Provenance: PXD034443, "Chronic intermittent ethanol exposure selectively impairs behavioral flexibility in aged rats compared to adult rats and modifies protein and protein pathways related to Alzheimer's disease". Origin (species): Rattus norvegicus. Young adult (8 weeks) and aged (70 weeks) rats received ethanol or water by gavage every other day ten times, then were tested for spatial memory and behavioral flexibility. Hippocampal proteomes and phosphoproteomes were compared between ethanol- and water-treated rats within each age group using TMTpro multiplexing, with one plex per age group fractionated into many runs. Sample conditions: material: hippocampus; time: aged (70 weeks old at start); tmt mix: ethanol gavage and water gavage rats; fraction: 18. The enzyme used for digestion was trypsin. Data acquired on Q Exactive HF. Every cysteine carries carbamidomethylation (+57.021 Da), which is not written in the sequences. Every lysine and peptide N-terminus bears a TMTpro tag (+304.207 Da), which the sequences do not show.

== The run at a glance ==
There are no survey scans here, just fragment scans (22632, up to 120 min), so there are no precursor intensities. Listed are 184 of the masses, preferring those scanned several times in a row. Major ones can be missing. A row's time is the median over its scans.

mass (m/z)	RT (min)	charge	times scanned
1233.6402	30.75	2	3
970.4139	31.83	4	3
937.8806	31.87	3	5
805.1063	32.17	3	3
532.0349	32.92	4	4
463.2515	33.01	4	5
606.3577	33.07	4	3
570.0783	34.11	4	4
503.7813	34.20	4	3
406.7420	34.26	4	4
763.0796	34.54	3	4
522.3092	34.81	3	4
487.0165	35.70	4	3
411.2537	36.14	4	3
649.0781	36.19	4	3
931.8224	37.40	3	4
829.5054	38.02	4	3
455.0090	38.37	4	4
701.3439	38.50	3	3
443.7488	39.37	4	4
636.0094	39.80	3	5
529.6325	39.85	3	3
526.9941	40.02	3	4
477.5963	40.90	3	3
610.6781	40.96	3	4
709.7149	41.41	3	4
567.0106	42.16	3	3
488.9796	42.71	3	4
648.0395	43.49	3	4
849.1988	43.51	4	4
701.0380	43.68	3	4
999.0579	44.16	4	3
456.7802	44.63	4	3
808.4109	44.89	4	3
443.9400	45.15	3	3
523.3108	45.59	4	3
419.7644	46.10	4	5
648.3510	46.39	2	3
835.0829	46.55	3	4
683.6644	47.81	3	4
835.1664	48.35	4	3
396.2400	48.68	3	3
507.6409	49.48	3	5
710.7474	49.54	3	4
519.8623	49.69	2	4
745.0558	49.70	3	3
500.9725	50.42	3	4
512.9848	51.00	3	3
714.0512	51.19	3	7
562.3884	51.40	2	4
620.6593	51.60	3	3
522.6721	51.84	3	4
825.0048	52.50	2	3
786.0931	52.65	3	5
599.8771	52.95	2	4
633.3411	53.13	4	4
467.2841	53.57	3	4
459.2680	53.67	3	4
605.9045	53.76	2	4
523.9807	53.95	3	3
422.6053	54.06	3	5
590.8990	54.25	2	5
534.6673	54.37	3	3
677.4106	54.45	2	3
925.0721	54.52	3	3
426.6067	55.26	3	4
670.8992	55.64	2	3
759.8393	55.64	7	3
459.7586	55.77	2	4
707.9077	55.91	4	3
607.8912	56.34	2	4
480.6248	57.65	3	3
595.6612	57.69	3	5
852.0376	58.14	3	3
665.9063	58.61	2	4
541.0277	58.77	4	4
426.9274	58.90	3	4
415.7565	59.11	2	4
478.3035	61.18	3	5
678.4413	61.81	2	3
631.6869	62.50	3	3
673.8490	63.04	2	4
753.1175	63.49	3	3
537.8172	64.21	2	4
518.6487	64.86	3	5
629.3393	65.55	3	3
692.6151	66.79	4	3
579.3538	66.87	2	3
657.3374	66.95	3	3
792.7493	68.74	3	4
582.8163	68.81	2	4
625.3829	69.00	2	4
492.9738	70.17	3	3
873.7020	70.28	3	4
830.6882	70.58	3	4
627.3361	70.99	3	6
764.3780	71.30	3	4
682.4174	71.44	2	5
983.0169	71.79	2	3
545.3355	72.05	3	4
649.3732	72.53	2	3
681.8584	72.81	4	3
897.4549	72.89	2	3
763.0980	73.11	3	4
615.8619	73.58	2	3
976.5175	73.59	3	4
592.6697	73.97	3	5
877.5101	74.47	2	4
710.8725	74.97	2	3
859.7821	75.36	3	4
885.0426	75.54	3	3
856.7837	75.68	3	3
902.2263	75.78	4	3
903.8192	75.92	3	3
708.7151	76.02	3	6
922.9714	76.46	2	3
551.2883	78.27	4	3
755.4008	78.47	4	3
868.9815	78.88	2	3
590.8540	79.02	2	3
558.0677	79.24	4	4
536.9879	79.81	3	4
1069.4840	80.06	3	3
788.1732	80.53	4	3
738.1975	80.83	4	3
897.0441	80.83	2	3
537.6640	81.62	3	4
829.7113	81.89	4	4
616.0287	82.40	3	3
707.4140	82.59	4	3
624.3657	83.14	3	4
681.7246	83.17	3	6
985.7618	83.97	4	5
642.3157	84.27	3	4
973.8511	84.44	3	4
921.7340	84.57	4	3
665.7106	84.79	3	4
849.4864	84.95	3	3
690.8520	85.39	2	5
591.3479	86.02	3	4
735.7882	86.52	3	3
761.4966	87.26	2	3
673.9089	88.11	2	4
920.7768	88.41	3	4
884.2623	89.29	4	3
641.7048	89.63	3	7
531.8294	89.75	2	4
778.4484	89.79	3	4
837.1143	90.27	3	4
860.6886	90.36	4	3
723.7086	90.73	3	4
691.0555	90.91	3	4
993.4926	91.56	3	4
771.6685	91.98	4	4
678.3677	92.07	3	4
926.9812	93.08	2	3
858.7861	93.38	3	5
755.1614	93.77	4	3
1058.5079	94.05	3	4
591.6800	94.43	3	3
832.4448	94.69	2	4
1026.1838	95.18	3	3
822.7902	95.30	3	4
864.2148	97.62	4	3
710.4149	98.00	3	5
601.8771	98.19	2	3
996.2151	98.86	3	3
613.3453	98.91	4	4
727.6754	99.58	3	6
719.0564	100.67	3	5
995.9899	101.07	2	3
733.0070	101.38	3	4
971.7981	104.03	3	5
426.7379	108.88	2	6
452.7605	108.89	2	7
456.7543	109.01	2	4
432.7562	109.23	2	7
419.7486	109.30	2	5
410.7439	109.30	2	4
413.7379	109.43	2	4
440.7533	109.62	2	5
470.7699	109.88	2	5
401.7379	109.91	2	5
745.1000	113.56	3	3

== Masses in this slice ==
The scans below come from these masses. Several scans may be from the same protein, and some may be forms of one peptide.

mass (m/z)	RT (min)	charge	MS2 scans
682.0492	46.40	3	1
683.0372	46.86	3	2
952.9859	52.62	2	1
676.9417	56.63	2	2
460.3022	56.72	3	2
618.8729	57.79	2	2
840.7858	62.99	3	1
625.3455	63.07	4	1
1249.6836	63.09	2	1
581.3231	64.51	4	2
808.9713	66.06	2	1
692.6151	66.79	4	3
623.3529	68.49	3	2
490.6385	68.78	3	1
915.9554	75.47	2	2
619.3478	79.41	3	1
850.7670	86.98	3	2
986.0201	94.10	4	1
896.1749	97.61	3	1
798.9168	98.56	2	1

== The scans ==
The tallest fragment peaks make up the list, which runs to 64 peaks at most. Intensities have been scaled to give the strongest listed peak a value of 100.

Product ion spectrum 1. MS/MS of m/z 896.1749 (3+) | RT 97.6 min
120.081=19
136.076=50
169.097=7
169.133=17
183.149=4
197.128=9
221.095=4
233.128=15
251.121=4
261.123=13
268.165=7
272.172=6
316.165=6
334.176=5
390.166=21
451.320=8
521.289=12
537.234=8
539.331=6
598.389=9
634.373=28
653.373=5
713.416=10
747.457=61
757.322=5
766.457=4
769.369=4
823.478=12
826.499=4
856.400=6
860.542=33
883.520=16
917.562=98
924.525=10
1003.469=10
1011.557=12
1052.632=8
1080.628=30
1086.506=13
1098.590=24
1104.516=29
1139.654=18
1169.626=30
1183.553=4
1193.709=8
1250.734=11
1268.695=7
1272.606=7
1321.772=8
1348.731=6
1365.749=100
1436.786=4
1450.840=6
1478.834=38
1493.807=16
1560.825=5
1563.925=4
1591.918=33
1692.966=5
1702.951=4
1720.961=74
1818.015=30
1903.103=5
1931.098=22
Best match: SEILLGYLGAPVASSTGLNGPLPR (confidence 0.99)
Source protein: Mitoguardin 2 (Miga2, A6JTY1)
Ions assigned:
imm. Y	136.076
int(AP)	169.097
int(PV-CO)	169.133
int(PV)	197.128
int(APV)	268.165
y2	272.172
int(LGY)	334.176
b2	521.289
y5	539.331
b3	634.373
y6	653.373
b4	747.457
y7	766.457
y8	823.478
b5	860.542
b6	917.562
y9	924.525
y10	1011.557
a7	1052.632
b7	1080.628
y11	1098.590
y12	1169.626
b8	1193.709
b9	1250.734
y13	1268.695
b10	1321.772
y14-NH3	1348.731
y14	1365.749
y15	1436.786
y16	1493.807

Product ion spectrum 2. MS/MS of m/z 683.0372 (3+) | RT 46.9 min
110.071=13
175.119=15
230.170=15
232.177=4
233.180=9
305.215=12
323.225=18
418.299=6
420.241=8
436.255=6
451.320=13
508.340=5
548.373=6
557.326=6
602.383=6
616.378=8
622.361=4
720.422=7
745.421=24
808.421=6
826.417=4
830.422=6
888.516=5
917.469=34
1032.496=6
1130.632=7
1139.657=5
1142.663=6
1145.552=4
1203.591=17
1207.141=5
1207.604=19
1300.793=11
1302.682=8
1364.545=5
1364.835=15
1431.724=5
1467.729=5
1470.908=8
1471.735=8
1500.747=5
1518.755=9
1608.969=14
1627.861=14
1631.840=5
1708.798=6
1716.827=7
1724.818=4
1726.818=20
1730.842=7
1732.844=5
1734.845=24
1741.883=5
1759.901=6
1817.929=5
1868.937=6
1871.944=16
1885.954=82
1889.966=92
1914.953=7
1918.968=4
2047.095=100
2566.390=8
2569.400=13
Best match: DYKDGDESLQLR (confidence 0.99)
Source protein: Unconventional myosin-Vb (Myo5b, P70569)
Ions assigned:
y1	175.119
tag ion	305.215
b1	420.241
y5	616.378
y6	745.421
y8	917.469
y9	1032.496
b4	1130.632
b6	1302.682
b7	1431.724
b8-H2O	1500.747
b8	1518.755
y11	1627.861
b9	1631.840
b10-H2O	1741.883
b10	1759.901
prec	2047.095

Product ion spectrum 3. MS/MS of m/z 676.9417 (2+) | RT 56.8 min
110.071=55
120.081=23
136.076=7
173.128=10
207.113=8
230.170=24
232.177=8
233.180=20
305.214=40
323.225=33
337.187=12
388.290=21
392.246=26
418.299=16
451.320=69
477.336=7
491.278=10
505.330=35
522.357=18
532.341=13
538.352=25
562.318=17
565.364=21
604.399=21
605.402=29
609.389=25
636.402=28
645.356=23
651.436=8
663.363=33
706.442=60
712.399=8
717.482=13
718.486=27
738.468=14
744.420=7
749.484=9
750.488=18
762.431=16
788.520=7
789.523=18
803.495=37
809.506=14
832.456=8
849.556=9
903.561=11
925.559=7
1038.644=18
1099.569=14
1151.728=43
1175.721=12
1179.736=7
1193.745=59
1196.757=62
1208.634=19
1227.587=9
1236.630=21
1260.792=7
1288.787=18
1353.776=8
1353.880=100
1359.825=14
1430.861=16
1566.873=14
Best match: SLVLANK (confidence 0.98)
Source protein: Spire-type actin nucleation factor 1 (Spire1, A0A0G2JZR0)
Ions assigned:
tag ion	305.214
b1	392.246
y1	451.320
a2	477.336
b2	505.330
y2	565.364
b3	604.399
y3	636.402
b4	717.482
y4	749.484
b5	788.520

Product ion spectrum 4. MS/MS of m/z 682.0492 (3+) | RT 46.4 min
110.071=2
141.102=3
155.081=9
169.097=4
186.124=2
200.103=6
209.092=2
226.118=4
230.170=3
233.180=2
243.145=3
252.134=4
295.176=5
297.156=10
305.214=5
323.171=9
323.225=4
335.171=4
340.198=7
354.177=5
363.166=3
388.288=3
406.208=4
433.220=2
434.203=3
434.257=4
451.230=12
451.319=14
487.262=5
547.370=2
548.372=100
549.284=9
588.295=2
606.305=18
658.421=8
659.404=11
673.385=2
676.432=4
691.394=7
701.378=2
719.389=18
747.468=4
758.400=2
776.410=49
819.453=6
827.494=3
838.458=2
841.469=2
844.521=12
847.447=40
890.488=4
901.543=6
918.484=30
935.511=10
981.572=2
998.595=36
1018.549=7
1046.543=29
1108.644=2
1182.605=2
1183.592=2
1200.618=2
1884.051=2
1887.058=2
Best match: EN(+0.98)GLGAAQPGPAQPK (confidence 0.99)
Source protein: Spire-type actin nucleation factor 1 (Spire1, A0A0G2JZR0)
Ions assigned:
int(PA-CO)	141.102
int(PG)	155.081
int(PA)	169.097
int(AQ)	200.103
int(QP)	226.118
int(PGP)	252.134
int(AQP)	297.156
tag ion	305.214
int(PGPA)	323.171
int(AQPG)	354.177
b1	434.257
int(PGPAQ)	451.230
y1	451.319
y2	548.372
b2	549.284
b3-H2O	588.295
b3	606.305
y3-H2O	658.421
y3-NH3	659.404
y3	676.432
a4	691.394
b4-H2O	701.378
b4	719.389
y4	747.468
b5-H2O	758.400
b5	776.410
a6	819.453
y5-NH3	827.494
y5	844.521
b6	847.447
a7	890.488
y6	901.543
b7	918.484
y7-NH3	981.572
y7	998.595
a8	1018.549
b8	1046.543
b10-H2O	1182.605
b10-NH3	1183.592
b10	1200.618

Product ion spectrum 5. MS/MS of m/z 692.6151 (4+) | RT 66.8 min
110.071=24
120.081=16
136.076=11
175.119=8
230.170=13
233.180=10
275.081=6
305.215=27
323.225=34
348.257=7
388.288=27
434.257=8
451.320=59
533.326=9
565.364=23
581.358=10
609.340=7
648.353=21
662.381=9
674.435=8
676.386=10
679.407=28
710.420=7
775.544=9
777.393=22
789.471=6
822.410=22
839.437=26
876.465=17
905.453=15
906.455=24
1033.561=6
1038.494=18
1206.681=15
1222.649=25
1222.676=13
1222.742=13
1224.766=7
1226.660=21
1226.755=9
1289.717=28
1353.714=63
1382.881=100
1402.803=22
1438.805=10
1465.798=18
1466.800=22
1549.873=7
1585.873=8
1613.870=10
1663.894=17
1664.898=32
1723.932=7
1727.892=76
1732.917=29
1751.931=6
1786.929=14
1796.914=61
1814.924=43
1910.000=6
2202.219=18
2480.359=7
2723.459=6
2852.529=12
Best match: MHESMKLFDSICNNK picked at isotope +1 (confidence 0.90)
Source protein: Guanine nucleotide-binding protein G(i) subunit alpha-2 (Gnai2, P04897) (or a close relative)
Ions assigned:
imm. H	110.071
imm. F	120.081
tag ion	305.215
y1	451.320
y2	565.364
y3-NH3	662.381
y3	679.407
y4-NH3	822.410
y4	839.437
b11-H2O	1910.000

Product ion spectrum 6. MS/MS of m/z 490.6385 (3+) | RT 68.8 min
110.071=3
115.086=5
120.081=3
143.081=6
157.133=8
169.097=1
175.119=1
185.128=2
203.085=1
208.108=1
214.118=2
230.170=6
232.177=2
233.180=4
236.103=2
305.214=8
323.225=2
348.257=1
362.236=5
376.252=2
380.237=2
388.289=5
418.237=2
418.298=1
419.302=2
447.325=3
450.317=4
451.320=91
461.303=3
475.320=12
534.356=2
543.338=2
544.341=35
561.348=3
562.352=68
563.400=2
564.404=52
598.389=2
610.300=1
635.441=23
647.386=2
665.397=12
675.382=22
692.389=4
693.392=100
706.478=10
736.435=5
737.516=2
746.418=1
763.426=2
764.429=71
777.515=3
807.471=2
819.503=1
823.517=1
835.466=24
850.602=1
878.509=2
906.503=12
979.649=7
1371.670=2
Best match: GLSMAAALK (confidence 0.99)
Source protein: DENN domain containing 1A (Dennd1a, A0ABK0LPF5)
Ions assigned:
int(AA-CO)	115.086
int(AA)	143.081
int(AL-CO)	157.133
int(AL)	185.128
int(MA)	203.085
int(AAA)	214.118
tag ion	305.214
b1	362.236
a2	447.325
y1	451.320
b2	475.320
a3	534.356
b3-H2O	544.341
b3	562.352
y2	564.404
y3	635.441
a4	665.397
b4-H2O	675.382
b4	693.392
y4	706.478
a5	736.435
b5-H2O	746.418
b5	764.429
y5	777.515
a6	807.471
b6	835.466
a7	878.509
b7	906.503

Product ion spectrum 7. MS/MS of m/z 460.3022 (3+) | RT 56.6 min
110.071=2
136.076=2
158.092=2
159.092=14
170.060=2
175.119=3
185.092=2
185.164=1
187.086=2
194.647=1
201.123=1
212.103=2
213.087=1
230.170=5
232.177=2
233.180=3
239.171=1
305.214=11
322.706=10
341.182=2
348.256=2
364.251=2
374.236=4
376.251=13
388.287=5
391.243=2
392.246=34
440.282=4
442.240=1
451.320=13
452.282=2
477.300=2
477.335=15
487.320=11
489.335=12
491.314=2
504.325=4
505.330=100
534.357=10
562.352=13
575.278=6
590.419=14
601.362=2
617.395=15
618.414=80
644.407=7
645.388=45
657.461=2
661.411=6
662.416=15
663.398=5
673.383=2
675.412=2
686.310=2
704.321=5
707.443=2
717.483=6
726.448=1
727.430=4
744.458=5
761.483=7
Best match: SLLVQT(-18.01)K (confidence 0.45); or SILVQT(-18.01)K (confidence 0.45)
Leucine and isoleucine cannot be told apart here.
Source protein: Large ribosomal subunit protein uL3 (Rpl3, P21531)
Ions assigned (best match):
int(QT(-18.01))	212.103
tag ion	305.214
y3-H2O++	322.706
a1	364.251
b1	392.246
y1	451.320
a2	477.335
b2-H2O	487.320
b2	505.330
y2	534.357
a3	590.419
b3	618.414
y3-H2O	644.407
y3-NH3	645.388
y3	662.416
b4	717.483
y4-NH3	744.458
y4	761.483

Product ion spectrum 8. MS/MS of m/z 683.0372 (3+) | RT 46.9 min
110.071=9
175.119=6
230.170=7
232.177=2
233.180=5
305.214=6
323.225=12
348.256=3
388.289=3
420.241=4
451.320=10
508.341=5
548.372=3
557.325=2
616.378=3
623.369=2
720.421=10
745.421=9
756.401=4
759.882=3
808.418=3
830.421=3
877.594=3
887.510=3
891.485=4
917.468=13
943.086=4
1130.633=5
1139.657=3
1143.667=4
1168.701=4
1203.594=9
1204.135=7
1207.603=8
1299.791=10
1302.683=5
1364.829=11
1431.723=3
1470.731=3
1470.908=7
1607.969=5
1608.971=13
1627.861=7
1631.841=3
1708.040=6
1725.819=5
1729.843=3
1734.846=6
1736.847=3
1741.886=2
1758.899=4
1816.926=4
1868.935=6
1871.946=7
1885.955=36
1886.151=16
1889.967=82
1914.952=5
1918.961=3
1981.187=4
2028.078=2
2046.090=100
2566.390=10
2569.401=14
Same precursor as scan 2 and at about the same time. Shared peaks include that scan's b6, b7, b9, y1, y5, y6, y8 and y11.
Best match: DYKDGDESLQLR (confidence 0.90)
Source protein: Unconventional myosin-Vb (Myo5b, P70569)
Ions assigned:
y1	175.119
tag ion	305.214
b1	420.241
y5	616.378
y6	745.421
b8++	759.882
y8	917.468
b4	1130.633
b6	1302.683
b7	1431.723
y11	1627.861
b9	1631.841
b10-H2O	1741.886

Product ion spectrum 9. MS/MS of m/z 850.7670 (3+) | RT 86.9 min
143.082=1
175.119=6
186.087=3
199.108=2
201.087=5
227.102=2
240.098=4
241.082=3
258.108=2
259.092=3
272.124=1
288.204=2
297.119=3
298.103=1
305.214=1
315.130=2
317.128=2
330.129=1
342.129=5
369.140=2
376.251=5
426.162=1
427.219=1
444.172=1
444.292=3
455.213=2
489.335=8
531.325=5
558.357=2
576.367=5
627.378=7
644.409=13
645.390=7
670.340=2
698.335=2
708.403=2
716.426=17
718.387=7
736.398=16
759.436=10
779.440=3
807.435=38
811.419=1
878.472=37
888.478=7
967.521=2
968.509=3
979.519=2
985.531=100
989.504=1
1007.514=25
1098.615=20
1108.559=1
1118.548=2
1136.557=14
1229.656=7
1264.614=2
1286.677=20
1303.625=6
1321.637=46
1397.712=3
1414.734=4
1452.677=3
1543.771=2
Best match: ALSCAAEEQGMLPEDLSGVIR (confidence 0.99)
Source protein: Guanine nucleotide-binding protein G(i) subunit alpha-2 (Gnai2, P04897)
Ions assigned:
int(AA)	143.082
y1	175.119
int(QG)	186.087
int(PE-CO)	199.108
int(AE)	201.087
int(PE)	227.102
int(EQ-H2O)	240.098
int(EE-H2O)	241.082
int(EQ)	258.108
int(EE)	259.092
int(AAE)	272.124
y2	288.204
int(EQG-H2O)	297.119
tag ion	305.214
int(EQG)	315.130
int(QGM)	317.128
int(AEE)	330.129
int(PED)	342.129
b1	376.251
int(EEQG)	444.172
y4	444.292
int(LPED)	455.213
b2	489.335
y5	531.325
b3-H2O	558.357
b3	576.367
y6-NH3	627.378
y6	644.409
a4	708.403
b4-H2O	718.387
b4	736.398
y7	759.436
a5	779.440
b5	807.435
b6	878.472
y8	888.478
y9-H2O	967.521
y9-NH3	968.509
a7	979.519
y9	985.531
b7-H2O	989.504
b7	1007.514
y10	1098.615
a8	1108.559
b8-H2O	1118.548
b8	1136.557
y11	1229.656
b9	1264.614
y12	1286.677
b10-H2O	1303.625
b10	1321.637
y13-NH3	1397.712
y13	1414.734
b11	1452.677
y14	1543.771

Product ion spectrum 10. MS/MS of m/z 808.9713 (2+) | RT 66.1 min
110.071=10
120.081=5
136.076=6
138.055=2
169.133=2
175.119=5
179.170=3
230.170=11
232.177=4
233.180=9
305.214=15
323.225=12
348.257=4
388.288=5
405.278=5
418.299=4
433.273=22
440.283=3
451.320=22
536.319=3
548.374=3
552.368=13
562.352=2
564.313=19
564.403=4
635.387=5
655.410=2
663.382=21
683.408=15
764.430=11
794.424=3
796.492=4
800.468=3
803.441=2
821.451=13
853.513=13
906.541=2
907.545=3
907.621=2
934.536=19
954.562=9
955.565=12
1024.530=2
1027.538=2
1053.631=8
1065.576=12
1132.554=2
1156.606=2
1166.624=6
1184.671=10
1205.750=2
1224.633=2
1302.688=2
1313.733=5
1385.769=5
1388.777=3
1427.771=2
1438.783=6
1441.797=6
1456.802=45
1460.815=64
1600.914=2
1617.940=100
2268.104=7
Best match: QMVTGLMTK (confidence 0.99)
Source protein: Mitoguardin 2 (Miga2, A6JTY1)
Ions assigned:
tag ion	305.214
a1	405.278
b1	433.273
y1	451.320
a2	536.319
y2	552.368
b2	564.313
a3	635.387
b3	663.382
y3	683.408
b4	764.430
y4	796.492
b5-H2O	803.441
b5	821.451
y5	853.513
a6	906.541
a6 isotope	907.545
b6	934.536
y6	954.562
y7	1053.631
b7	1065.576
b8	1166.624
y8	1184.671

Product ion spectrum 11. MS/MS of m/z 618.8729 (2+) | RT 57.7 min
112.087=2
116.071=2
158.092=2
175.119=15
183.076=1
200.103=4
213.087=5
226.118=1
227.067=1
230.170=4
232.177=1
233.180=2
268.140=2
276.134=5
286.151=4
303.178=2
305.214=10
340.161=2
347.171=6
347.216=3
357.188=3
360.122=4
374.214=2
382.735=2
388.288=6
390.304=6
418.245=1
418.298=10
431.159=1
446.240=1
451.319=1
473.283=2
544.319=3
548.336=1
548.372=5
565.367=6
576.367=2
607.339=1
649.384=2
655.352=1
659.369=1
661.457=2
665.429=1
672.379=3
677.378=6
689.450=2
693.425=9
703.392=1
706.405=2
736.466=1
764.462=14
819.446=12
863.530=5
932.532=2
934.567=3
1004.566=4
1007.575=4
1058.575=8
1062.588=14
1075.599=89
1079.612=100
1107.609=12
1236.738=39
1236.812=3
Best match: IFQAVAQR (confidence 0.99)
Source protein: Long-chain fatty acid transport protein 1 (Slc27a1, P97849)
Ions assigned:
imm. R-NH3	112.087
y1-NH3	158.092
y1	175.119
y2-NH3	286.151
y2	303.178
tag ion	305.214
int(FQA)	347.171
y3-NH3	357.188
y3	374.214
a1	390.304
b1	418.298
int(FQAV)	446.240
y4	473.283
y5	544.319
b2	565.367
y6-NH3	655.352
a3	665.429
y6	672.379
b3	693.425
a4	736.466
b4	764.462
y7	819.446
b5	863.530
b6	934.567
prec	1236.738

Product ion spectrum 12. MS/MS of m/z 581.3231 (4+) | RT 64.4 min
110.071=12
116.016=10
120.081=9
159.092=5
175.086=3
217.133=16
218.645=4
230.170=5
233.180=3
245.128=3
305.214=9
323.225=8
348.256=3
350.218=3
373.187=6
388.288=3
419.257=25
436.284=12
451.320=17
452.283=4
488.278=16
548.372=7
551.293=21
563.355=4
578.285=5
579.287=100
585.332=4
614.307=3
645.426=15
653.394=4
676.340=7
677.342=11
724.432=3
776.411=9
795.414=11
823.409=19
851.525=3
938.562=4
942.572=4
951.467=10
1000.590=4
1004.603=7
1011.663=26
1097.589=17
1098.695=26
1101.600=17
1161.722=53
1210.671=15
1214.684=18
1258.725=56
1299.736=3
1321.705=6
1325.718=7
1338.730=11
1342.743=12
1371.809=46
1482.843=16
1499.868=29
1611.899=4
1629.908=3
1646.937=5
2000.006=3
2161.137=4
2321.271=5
Best match: NCPFQLCSPIRPPK (confidence 0.99)
Source protein: Prolyl endopeptidase-like (Prepl, Q5HZA6)
Ions assigned:
imm. F	120.081
int(PF-CO)	217.133
int(PF)	245.128
tag ion	305.214
int(PFQ)	373.187
b1	419.257
y1	451.320
y2	548.372
a2	551.293
b2	579.287
y3	645.426
b3	676.340
a4	795.414
b4	823.409
b5	951.467
y6	1011.663
y7	1098.695
y8	1258.725
y9	1371.809
y10-NH3	1482.843
y10	1499.868
y11-NH3	1629.908
y11	1646.937

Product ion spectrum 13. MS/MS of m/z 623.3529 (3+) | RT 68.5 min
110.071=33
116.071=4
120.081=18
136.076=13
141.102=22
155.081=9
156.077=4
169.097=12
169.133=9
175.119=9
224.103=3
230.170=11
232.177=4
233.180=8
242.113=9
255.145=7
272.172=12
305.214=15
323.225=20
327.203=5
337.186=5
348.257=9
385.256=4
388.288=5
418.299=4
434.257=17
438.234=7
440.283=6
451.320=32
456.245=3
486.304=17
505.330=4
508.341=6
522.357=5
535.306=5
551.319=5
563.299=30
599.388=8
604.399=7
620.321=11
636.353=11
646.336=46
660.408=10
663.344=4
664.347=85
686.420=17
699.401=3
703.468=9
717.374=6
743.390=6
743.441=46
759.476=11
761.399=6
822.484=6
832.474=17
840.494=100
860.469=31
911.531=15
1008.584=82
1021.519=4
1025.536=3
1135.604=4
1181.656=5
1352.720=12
Best match: EETPVPAPGSITIPR (confidence 0.99)
Source protein: DENN domain containing 1A (Dennd1a, A0ABK0LPF5)
Ions assigned:
int(PA-CO)	141.102
int(PG)	155.081
int(PA)	169.097
y1	175.119
int(PGS-H2O)	224.103
int(PGS)	242.113
y2-NH3	255.145
y2	272.172
tag ion	305.214
y3	385.256
b1	434.257
int(PGSIT)	456.245
y4	486.304
a2	535.306
b2	563.299
y5	599.388
a3	636.353
b3-H2O	646.336
b3	664.347
y6	686.420
b4-H2O	743.390
y7	743.441
b4	761.399
y8-H2O	822.484
a5	832.474
y8	840.494
b5	860.469
y9	911.531
y10	1008.584

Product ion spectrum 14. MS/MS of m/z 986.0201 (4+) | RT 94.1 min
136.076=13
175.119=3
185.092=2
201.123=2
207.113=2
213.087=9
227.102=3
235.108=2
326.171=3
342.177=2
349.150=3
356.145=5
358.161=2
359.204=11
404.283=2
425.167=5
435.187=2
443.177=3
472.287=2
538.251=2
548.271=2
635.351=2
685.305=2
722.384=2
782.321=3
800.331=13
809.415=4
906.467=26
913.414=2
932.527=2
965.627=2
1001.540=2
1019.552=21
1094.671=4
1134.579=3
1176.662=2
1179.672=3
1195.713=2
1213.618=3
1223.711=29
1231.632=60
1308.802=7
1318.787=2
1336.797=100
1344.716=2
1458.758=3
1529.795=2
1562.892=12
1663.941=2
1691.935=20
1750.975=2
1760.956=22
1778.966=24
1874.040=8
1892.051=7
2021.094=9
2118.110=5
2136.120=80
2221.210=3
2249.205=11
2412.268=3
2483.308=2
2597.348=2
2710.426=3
Best match: VEKEEIPEESIEDIYANIPDLPSSYIPSR (confidence 0.99)
Source protein: Palmdelphin (Palmd, Q4KM62)
Ions assigned:
imm. Y	136.076
y1	175.119
int(PS)	185.092
int(SI)	201.123
int(YA-CO)	207.113
int(PD)	213.087
int(PE)	227.102
int(YA)	235.108
int(IPD)	326.171
y3-NH3	342.177
int(YAN)	349.150
int(PEE)	356.145
int(IED)	358.161
y3	359.204
b1	404.283
int(PSSY)	435.187
int(PEES)	443.177
y4	472.287
int(PSSYI)	548.271
y5	635.351
int(PEESIE)	685.305
y6	722.384
y7	809.415
y8	906.467
b3	965.627
y9-H2O	1001.540
y9	1019.552
b4	1094.671
y10	1134.579
a5	1195.713
y11-H2O	1213.618
b5	1223.711
y11	1231.632
a6	1308.802
b6-H2O	1318.787
b6	1336.797
y12	1344.716
y13	1458.758
y14	1529.795
b8	1562.892
a9	1663.941
b9	1691.935
a10	1750.975
b10-H2O	1760.956
b10	1778.966
b11-H2O	1874.040
b11	1892.051
b12	2021.094
b13-H2O	2118.110
b13	2136.120
a14	2221.210
b14	2249.205
b15	2412.268
b16	2483.308
b17	2597.348
b18	2710.426

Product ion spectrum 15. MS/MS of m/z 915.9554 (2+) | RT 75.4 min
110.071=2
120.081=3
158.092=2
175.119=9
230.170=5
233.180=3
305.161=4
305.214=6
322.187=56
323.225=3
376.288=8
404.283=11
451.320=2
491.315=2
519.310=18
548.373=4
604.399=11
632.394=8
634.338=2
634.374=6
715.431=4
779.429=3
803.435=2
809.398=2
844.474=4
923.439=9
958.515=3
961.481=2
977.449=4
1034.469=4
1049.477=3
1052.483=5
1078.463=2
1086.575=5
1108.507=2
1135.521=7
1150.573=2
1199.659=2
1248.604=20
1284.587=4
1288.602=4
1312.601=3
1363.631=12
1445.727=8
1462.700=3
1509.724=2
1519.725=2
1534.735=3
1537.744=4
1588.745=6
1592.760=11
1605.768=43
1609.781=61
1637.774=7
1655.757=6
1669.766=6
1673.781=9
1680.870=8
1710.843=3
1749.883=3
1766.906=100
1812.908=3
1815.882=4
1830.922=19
Best match: VDIM(+15.99)ENQIMDFR (confidence 0.99)
Source protein: Glutathione S-transferase Mu 5 (Gstm5, Q9Z1B2)
Ions assigned:
imm. F	120.081
y1-NH3	158.092
y1	175.119
y2-NH3	305.161
tag ion	305.214
y2	322.187
a1	376.288
b1	404.283
a2	491.315
b2	519.310
a3	604.399
b3	632.394
b4-CH4SO	715.431
b4	779.429
y6	809.398
b5-CH4SO	844.474
y7	923.439
b6-CH4SO	958.515
y8-H2O	1034.469
y8	1052.483
b7-CH4SO	1086.575
y9-CH4SO	1135.521
b7	1150.573
b8-CH4SO	1199.659
y10-CH4SO	1248.604
y10	1312.601
y11-CH4SO	1363.631
b10-CH4SO	1445.727
b10	1509.724

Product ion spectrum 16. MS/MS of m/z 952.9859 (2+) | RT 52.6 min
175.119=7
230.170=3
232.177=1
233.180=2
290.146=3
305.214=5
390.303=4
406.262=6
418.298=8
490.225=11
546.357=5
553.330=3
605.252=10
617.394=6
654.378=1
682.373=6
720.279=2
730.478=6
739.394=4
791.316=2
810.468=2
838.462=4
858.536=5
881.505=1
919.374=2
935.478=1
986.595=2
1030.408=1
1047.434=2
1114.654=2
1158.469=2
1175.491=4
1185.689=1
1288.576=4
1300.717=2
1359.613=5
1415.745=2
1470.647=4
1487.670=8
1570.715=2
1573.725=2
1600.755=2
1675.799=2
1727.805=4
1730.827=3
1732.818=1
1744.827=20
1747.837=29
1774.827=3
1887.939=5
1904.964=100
Best match: IQALQQQADDAEDR (confidence 0.99)
Source protein: Tropomyosin alpha-4 chain (Tpm4, P09495)
Ions assigned:
y1	175.119
y2	290.146
tag ion	305.214
a1	390.303
b1	418.298
y4	490.225
b2	546.357
y5	605.252
b3	617.394
y6	720.279
b4	730.478
y7	791.316
b5	858.536
y8	919.374
b6	986.595
y9-NH3	1030.408
y9	1047.434
b7	1114.654
y10-NH3	1158.469
y10	1175.491
b8	1185.689
y11	1288.576
b9	1300.717
y12	1359.613
b10	1415.745
y13-NH3	1470.647
y13	1487.670
prec	1904.964

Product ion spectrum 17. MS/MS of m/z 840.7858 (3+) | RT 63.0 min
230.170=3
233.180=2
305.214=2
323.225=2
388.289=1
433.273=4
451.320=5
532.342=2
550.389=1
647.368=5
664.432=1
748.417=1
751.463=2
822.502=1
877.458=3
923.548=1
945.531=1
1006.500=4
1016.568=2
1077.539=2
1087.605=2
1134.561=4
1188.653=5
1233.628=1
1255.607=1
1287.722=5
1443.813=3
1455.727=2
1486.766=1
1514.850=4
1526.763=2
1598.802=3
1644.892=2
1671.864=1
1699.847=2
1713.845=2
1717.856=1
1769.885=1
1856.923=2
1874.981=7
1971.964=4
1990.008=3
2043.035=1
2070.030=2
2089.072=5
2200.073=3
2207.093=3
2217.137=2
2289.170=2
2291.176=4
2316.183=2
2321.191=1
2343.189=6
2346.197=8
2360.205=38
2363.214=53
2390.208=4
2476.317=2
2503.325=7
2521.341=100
Best match: not identified

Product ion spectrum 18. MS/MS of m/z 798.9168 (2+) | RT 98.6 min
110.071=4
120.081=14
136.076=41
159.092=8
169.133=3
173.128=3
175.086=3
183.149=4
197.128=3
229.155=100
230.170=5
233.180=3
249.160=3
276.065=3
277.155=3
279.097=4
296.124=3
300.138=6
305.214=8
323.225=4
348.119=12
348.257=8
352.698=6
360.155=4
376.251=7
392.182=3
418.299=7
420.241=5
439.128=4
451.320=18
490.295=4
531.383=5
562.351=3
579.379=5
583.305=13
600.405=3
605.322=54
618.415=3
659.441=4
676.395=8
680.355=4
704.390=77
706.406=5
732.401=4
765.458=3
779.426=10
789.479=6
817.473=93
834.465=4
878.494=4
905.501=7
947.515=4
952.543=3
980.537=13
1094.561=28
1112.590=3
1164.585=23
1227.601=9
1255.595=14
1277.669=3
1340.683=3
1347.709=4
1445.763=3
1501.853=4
Best match: ANDVLYDCLPL (confidence 0.99)
Source protein: Long-chain fatty acid transport protein 1 (Slc27a1, P97849)
Ions assigned:
imm. Y	136.076
y2	229.155
int(LY-CO)	249.160
int(DC)	276.065
int(LY)	277.155
int(YD)	279.097
tag ion	305.214
a1	348.257
b1	376.251
int(LYD)	392.182
int(YDC)	439.128
b2	490.295
b3	605.322
a4	676.395
b4	704.390
a5	789.479
b5	817.473
a6	952.543
b6	980.537
a8	1227.601
b8	1255.595

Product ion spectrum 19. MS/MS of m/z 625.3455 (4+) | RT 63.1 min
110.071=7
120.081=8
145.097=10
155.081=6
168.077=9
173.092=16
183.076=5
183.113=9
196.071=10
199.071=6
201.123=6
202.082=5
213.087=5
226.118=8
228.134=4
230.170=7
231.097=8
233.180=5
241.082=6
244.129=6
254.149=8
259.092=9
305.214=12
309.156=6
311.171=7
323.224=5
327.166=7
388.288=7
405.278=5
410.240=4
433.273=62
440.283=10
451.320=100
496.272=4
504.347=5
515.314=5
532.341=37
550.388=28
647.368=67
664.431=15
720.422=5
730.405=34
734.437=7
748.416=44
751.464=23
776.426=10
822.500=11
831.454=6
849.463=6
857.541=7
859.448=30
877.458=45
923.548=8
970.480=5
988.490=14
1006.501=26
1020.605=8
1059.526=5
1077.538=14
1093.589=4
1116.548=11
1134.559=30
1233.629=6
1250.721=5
Best match: QVDTEEAGVVTAATASNVK (confidence 0.99)
Source protein: PC4 and SFRS1-interacting protein (Psip1, Q812D1)
Ions assigned:
int(TA-CO)	145.097
int(TA-H2O)	155.081
int(TA)	173.092
int(VT-H2O)	183.113
int(VT)	201.123
int(SN)	202.082
int(TE-H2O)	213.087
int(TAA-H2O)	226.118
int(AGV)	228.134
int(TE)	231.097
int(EE-H2O)	241.082
int(TAA)	244.129
int(EE)	259.092
tag ion	305.214
a1	405.278
b1	433.273
y1	451.320
a2	504.347
b2-NH3	515.314
b2	532.341
y2	550.388
b3	647.368
y3	664.431
a4	720.422
b4-H2O	730.405
y4-NH3	734.437
b4	748.416
y4	751.464
y5	822.500
a5	849.463
b5-H2O	859.448
b5	877.458
y6	923.548
b6-H2O	988.490
b6	1006.501
b7-H2O	1059.526
b7	1077.538
b8-H2O	1116.548
b8	1134.559
b9	1233.629

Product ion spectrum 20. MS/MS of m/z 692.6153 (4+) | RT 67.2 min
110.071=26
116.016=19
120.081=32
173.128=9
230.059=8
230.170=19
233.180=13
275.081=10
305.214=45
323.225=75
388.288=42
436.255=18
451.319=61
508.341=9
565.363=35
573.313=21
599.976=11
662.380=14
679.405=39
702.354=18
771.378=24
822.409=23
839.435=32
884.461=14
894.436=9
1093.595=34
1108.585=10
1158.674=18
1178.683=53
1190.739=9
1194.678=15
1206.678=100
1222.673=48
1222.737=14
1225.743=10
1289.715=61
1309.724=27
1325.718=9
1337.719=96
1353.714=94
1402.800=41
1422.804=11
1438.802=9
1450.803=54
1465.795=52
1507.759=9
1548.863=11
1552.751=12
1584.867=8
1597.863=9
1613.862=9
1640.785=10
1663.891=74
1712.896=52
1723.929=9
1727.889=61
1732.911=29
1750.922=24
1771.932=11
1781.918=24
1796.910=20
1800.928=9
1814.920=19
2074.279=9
Best match: MHESMKLFDSICNNK picked at isotope +1 (confidence 0.90)
Source protein: Guanine nucleotide-binding protein G(i) subunit alpha-2 (Gnai2, P04897) (or a close relative)
Ions assigned:
imm. H	110.071
imm. F	120.081
tag ion	305.214
b1	436.255
y1	451.319
y2	565.363
b2	573.313
y3-NH3	662.380
y3	679.405
b3	702.354
b4-H2O	771.378
y4-NH3	822.409
y4	839.435

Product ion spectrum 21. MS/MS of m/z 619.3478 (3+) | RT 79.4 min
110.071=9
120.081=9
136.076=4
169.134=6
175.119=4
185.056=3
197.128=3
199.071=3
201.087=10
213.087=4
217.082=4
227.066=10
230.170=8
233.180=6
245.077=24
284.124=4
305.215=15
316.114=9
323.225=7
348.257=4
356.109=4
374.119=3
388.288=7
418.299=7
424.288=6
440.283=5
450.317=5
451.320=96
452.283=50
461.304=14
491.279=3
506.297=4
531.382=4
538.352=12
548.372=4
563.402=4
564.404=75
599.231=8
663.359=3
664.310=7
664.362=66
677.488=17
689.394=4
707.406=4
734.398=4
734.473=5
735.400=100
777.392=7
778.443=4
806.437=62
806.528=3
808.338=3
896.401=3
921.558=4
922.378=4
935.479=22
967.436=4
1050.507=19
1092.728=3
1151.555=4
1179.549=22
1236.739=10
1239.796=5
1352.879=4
Best match: FPDAAEDELLK (confidence 0.99)
Source protein: IQ motif containing GTPase activating protein 1 (Iqgap1, A0A8I6AJK7)
Ions assigned:
imm. F	120.081
int(AE)	201.087
int(PD)	213.087
int(ED-CO)	217.082
int(ED-H2O)	227.066
int(ED)	245.077
int(PDA)	284.124
tag ion	305.215
int(AED)	316.114
int(EDE-H2O)	356.109
int(EDE)	374.119
a1	424.288
y1	451.320
b1	452.283
y2	564.404
int(PDAAED)	599.231
b3	664.362
y3	677.488
a4	707.406
b4	735.400
a5	778.443
b5	806.437
y4	806.528
y5	921.558
b6	935.479
b7	1050.507
a8	1151.555
b8	1179.549

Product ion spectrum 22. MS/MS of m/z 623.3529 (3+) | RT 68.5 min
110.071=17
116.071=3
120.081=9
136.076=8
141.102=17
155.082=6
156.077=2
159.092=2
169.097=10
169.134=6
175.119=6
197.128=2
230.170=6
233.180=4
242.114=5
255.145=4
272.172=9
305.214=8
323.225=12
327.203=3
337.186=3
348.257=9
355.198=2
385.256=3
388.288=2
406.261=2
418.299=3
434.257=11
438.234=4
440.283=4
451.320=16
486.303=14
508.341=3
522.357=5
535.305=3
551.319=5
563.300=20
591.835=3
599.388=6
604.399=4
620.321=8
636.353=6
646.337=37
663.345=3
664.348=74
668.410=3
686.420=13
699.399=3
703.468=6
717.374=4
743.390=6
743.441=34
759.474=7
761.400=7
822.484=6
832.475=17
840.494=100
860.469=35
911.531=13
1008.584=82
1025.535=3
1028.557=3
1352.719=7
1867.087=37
The same precursor as scan 13 and at about the same time. Recurring here: that scan's y3, y4, y5, y6, y7, y8, y9 and y10.
Best match: EETPVPAPGSITIPR (confidence 0.99)
Source protein: DENN domain containing 1A (Dennd1a, A0ABK0LPF5)
Ions assigned:
int(PA-CO)	141.102
int(PG)	155.082
int(PA)	169.097
int(PV-CO)	169.134
y1	175.119
int(PV)	197.128
int(PGS)	242.114
y2-NH3	255.145
y2	272.172
tag ion	305.214
int(PGSI)	355.198
y3	385.256
a1	406.261
b1	434.257
y4	486.303
a2	535.305
b2	563.300
y5	599.388
a3	636.353
b3-H2O	646.337
b3	664.348
y6-H2O	668.410
y6	686.420
b4-H2O	743.390
y7	743.441
b4	761.400
y8-H2O	822.484
a5	832.475
y8	840.494
b5	860.469
y9	911.531
y10	1008.584
b7	1028.557

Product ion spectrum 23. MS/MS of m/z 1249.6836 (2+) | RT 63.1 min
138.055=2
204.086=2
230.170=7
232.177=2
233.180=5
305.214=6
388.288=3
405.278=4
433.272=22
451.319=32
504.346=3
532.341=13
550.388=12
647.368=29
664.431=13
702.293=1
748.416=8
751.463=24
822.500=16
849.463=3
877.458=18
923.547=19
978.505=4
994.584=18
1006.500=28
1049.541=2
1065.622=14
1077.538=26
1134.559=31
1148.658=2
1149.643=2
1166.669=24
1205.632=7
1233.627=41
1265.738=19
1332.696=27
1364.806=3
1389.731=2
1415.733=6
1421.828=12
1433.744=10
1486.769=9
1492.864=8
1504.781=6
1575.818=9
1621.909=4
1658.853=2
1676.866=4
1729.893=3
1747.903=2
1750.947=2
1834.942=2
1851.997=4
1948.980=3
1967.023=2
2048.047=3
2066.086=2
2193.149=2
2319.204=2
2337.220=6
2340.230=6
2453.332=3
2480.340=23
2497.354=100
Same neutral mass as scan 19, at another charge and at about the same time. The peaks in common include that scan's b8, b9, y1, y2, y3, y4, y5 and y6.
Best match: QVDTEEAGVVTAATASNVK (confidence 0.99)
Source protein: PC4 and SFRS1-interacting protein (Psip1, Q812D1)
Ions assigned:
tag ion	305.214
a1	405.278
b1	433.272
y1	451.319
a2	504.346
b2	532.341
y2	550.388
b3	647.368
y3	664.431
b4	748.416
y4	751.463
y5	822.500
a5	849.463
b5	877.458
y6	923.547
a6	978.505
y7	994.584
b6	1006.500
a7	1049.541
y8	1065.622
b7	1077.538
b8	1134.559
y9-H2O	1148.658
y9-NH3	1149.643
y9	1166.669
a9	1205.632
b9	1233.627
y10	1265.738
b10	1332.696
y11	1364.806
b11-H2O	1415.733
y12	1421.828
b11	1433.744
b12-H2O	1486.769
y13	1492.864
b12	1504.781
b13	1575.818
y14	1621.909
b14-H2O	1658.853
b14	1676.866
b15-H2O	1729.893
b15	1747.903
y15	1750.947
b16	1834.942
y16	1851.997
b17	1948.980
y17	1967.023
b18	2048.047
y18	2066.086

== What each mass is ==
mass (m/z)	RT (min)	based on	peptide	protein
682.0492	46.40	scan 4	EN(+0.98)GLGAAQPGPAQPK	Spire1
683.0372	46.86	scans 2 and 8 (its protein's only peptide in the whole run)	DYKDGDESLQLR	Myo5b (rests on one peptide)
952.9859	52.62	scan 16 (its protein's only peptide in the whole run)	IQALQQQADDAEDR	Tpm4 (rests on one peptide)
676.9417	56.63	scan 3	SLVLANK	Spire1
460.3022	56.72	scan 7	SLLVQT(-18.01)K (I or L uncertain)	Rpl3
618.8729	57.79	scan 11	IFQAVAQR	Slc27a1
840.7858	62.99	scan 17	not assigned	-
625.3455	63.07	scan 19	QVDTEEAGVVTAATASNVK	Psip1
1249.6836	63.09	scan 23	QVDTEEAGVVTAATASNVK	Psip1
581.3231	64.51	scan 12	NCPFQLCSPIRPPK	Prepl
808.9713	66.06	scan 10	QMVTGLMTK	Miga2
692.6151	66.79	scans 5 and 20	MHESMKLFDSICNNK picked at isotope +1	Gnai2 (or a close relative)
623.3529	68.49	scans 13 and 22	EETPVPAPGSITIPR	Dennd1a
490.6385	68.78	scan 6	GLSMAAALK	Dennd1a
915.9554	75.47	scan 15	VDIM(+15.99)ENQIMDFR	Gstm5
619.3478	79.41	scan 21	FPDAAEDELLK	Iqgap1
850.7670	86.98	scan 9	ALSCAAEEQGMLPEDLSGVIR	Gnai2
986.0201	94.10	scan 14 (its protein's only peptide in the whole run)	VEKEEIPEESIEDIYANIPDLPSSYIPSR	Palmd (rests on one peptide)
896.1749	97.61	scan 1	SEILLGYLGAPVASSTGLNGPLPR	Miga2
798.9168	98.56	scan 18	ANDVLYDCLPL	Slc27a1

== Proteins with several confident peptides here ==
- Scans 1 and 10: 2 peptides of Mitoguardin 2 (Miga2, A6JTY1). These scans cover residues 379-387 and 561-584 of its 593 residues.
- Scans 3 and 4: 2 peptides of Spire-type actin nucleation factor 1 (Spire1, A0A0G2JZR0). These scans cover residues 421-435 and 761-767 of its 798 residues.
- Scans 5, 9 and 20: 2 peptides of Guanine nucleotide-binding protein G(i) subunit alpha-2 (Gnai2, P04897). These scans cover residues 109-129 and 244-258 of its 355 residues. 1 of the peptides could also come from a close relative.
- Scans 6, 13 and 22: 2 peptides of DENN domain containing 1A (Dennd1a, A0ABK0LPF5). These scans cover residues 717-725 and 782-796 of its 1117 residues.
- Scans 11 and 18: 2 peptides of Long-chain fatty acid transport protein 1 (Slc27a1, P97849). These scans cover residues 81-88 and 281-291 of its 646 residues.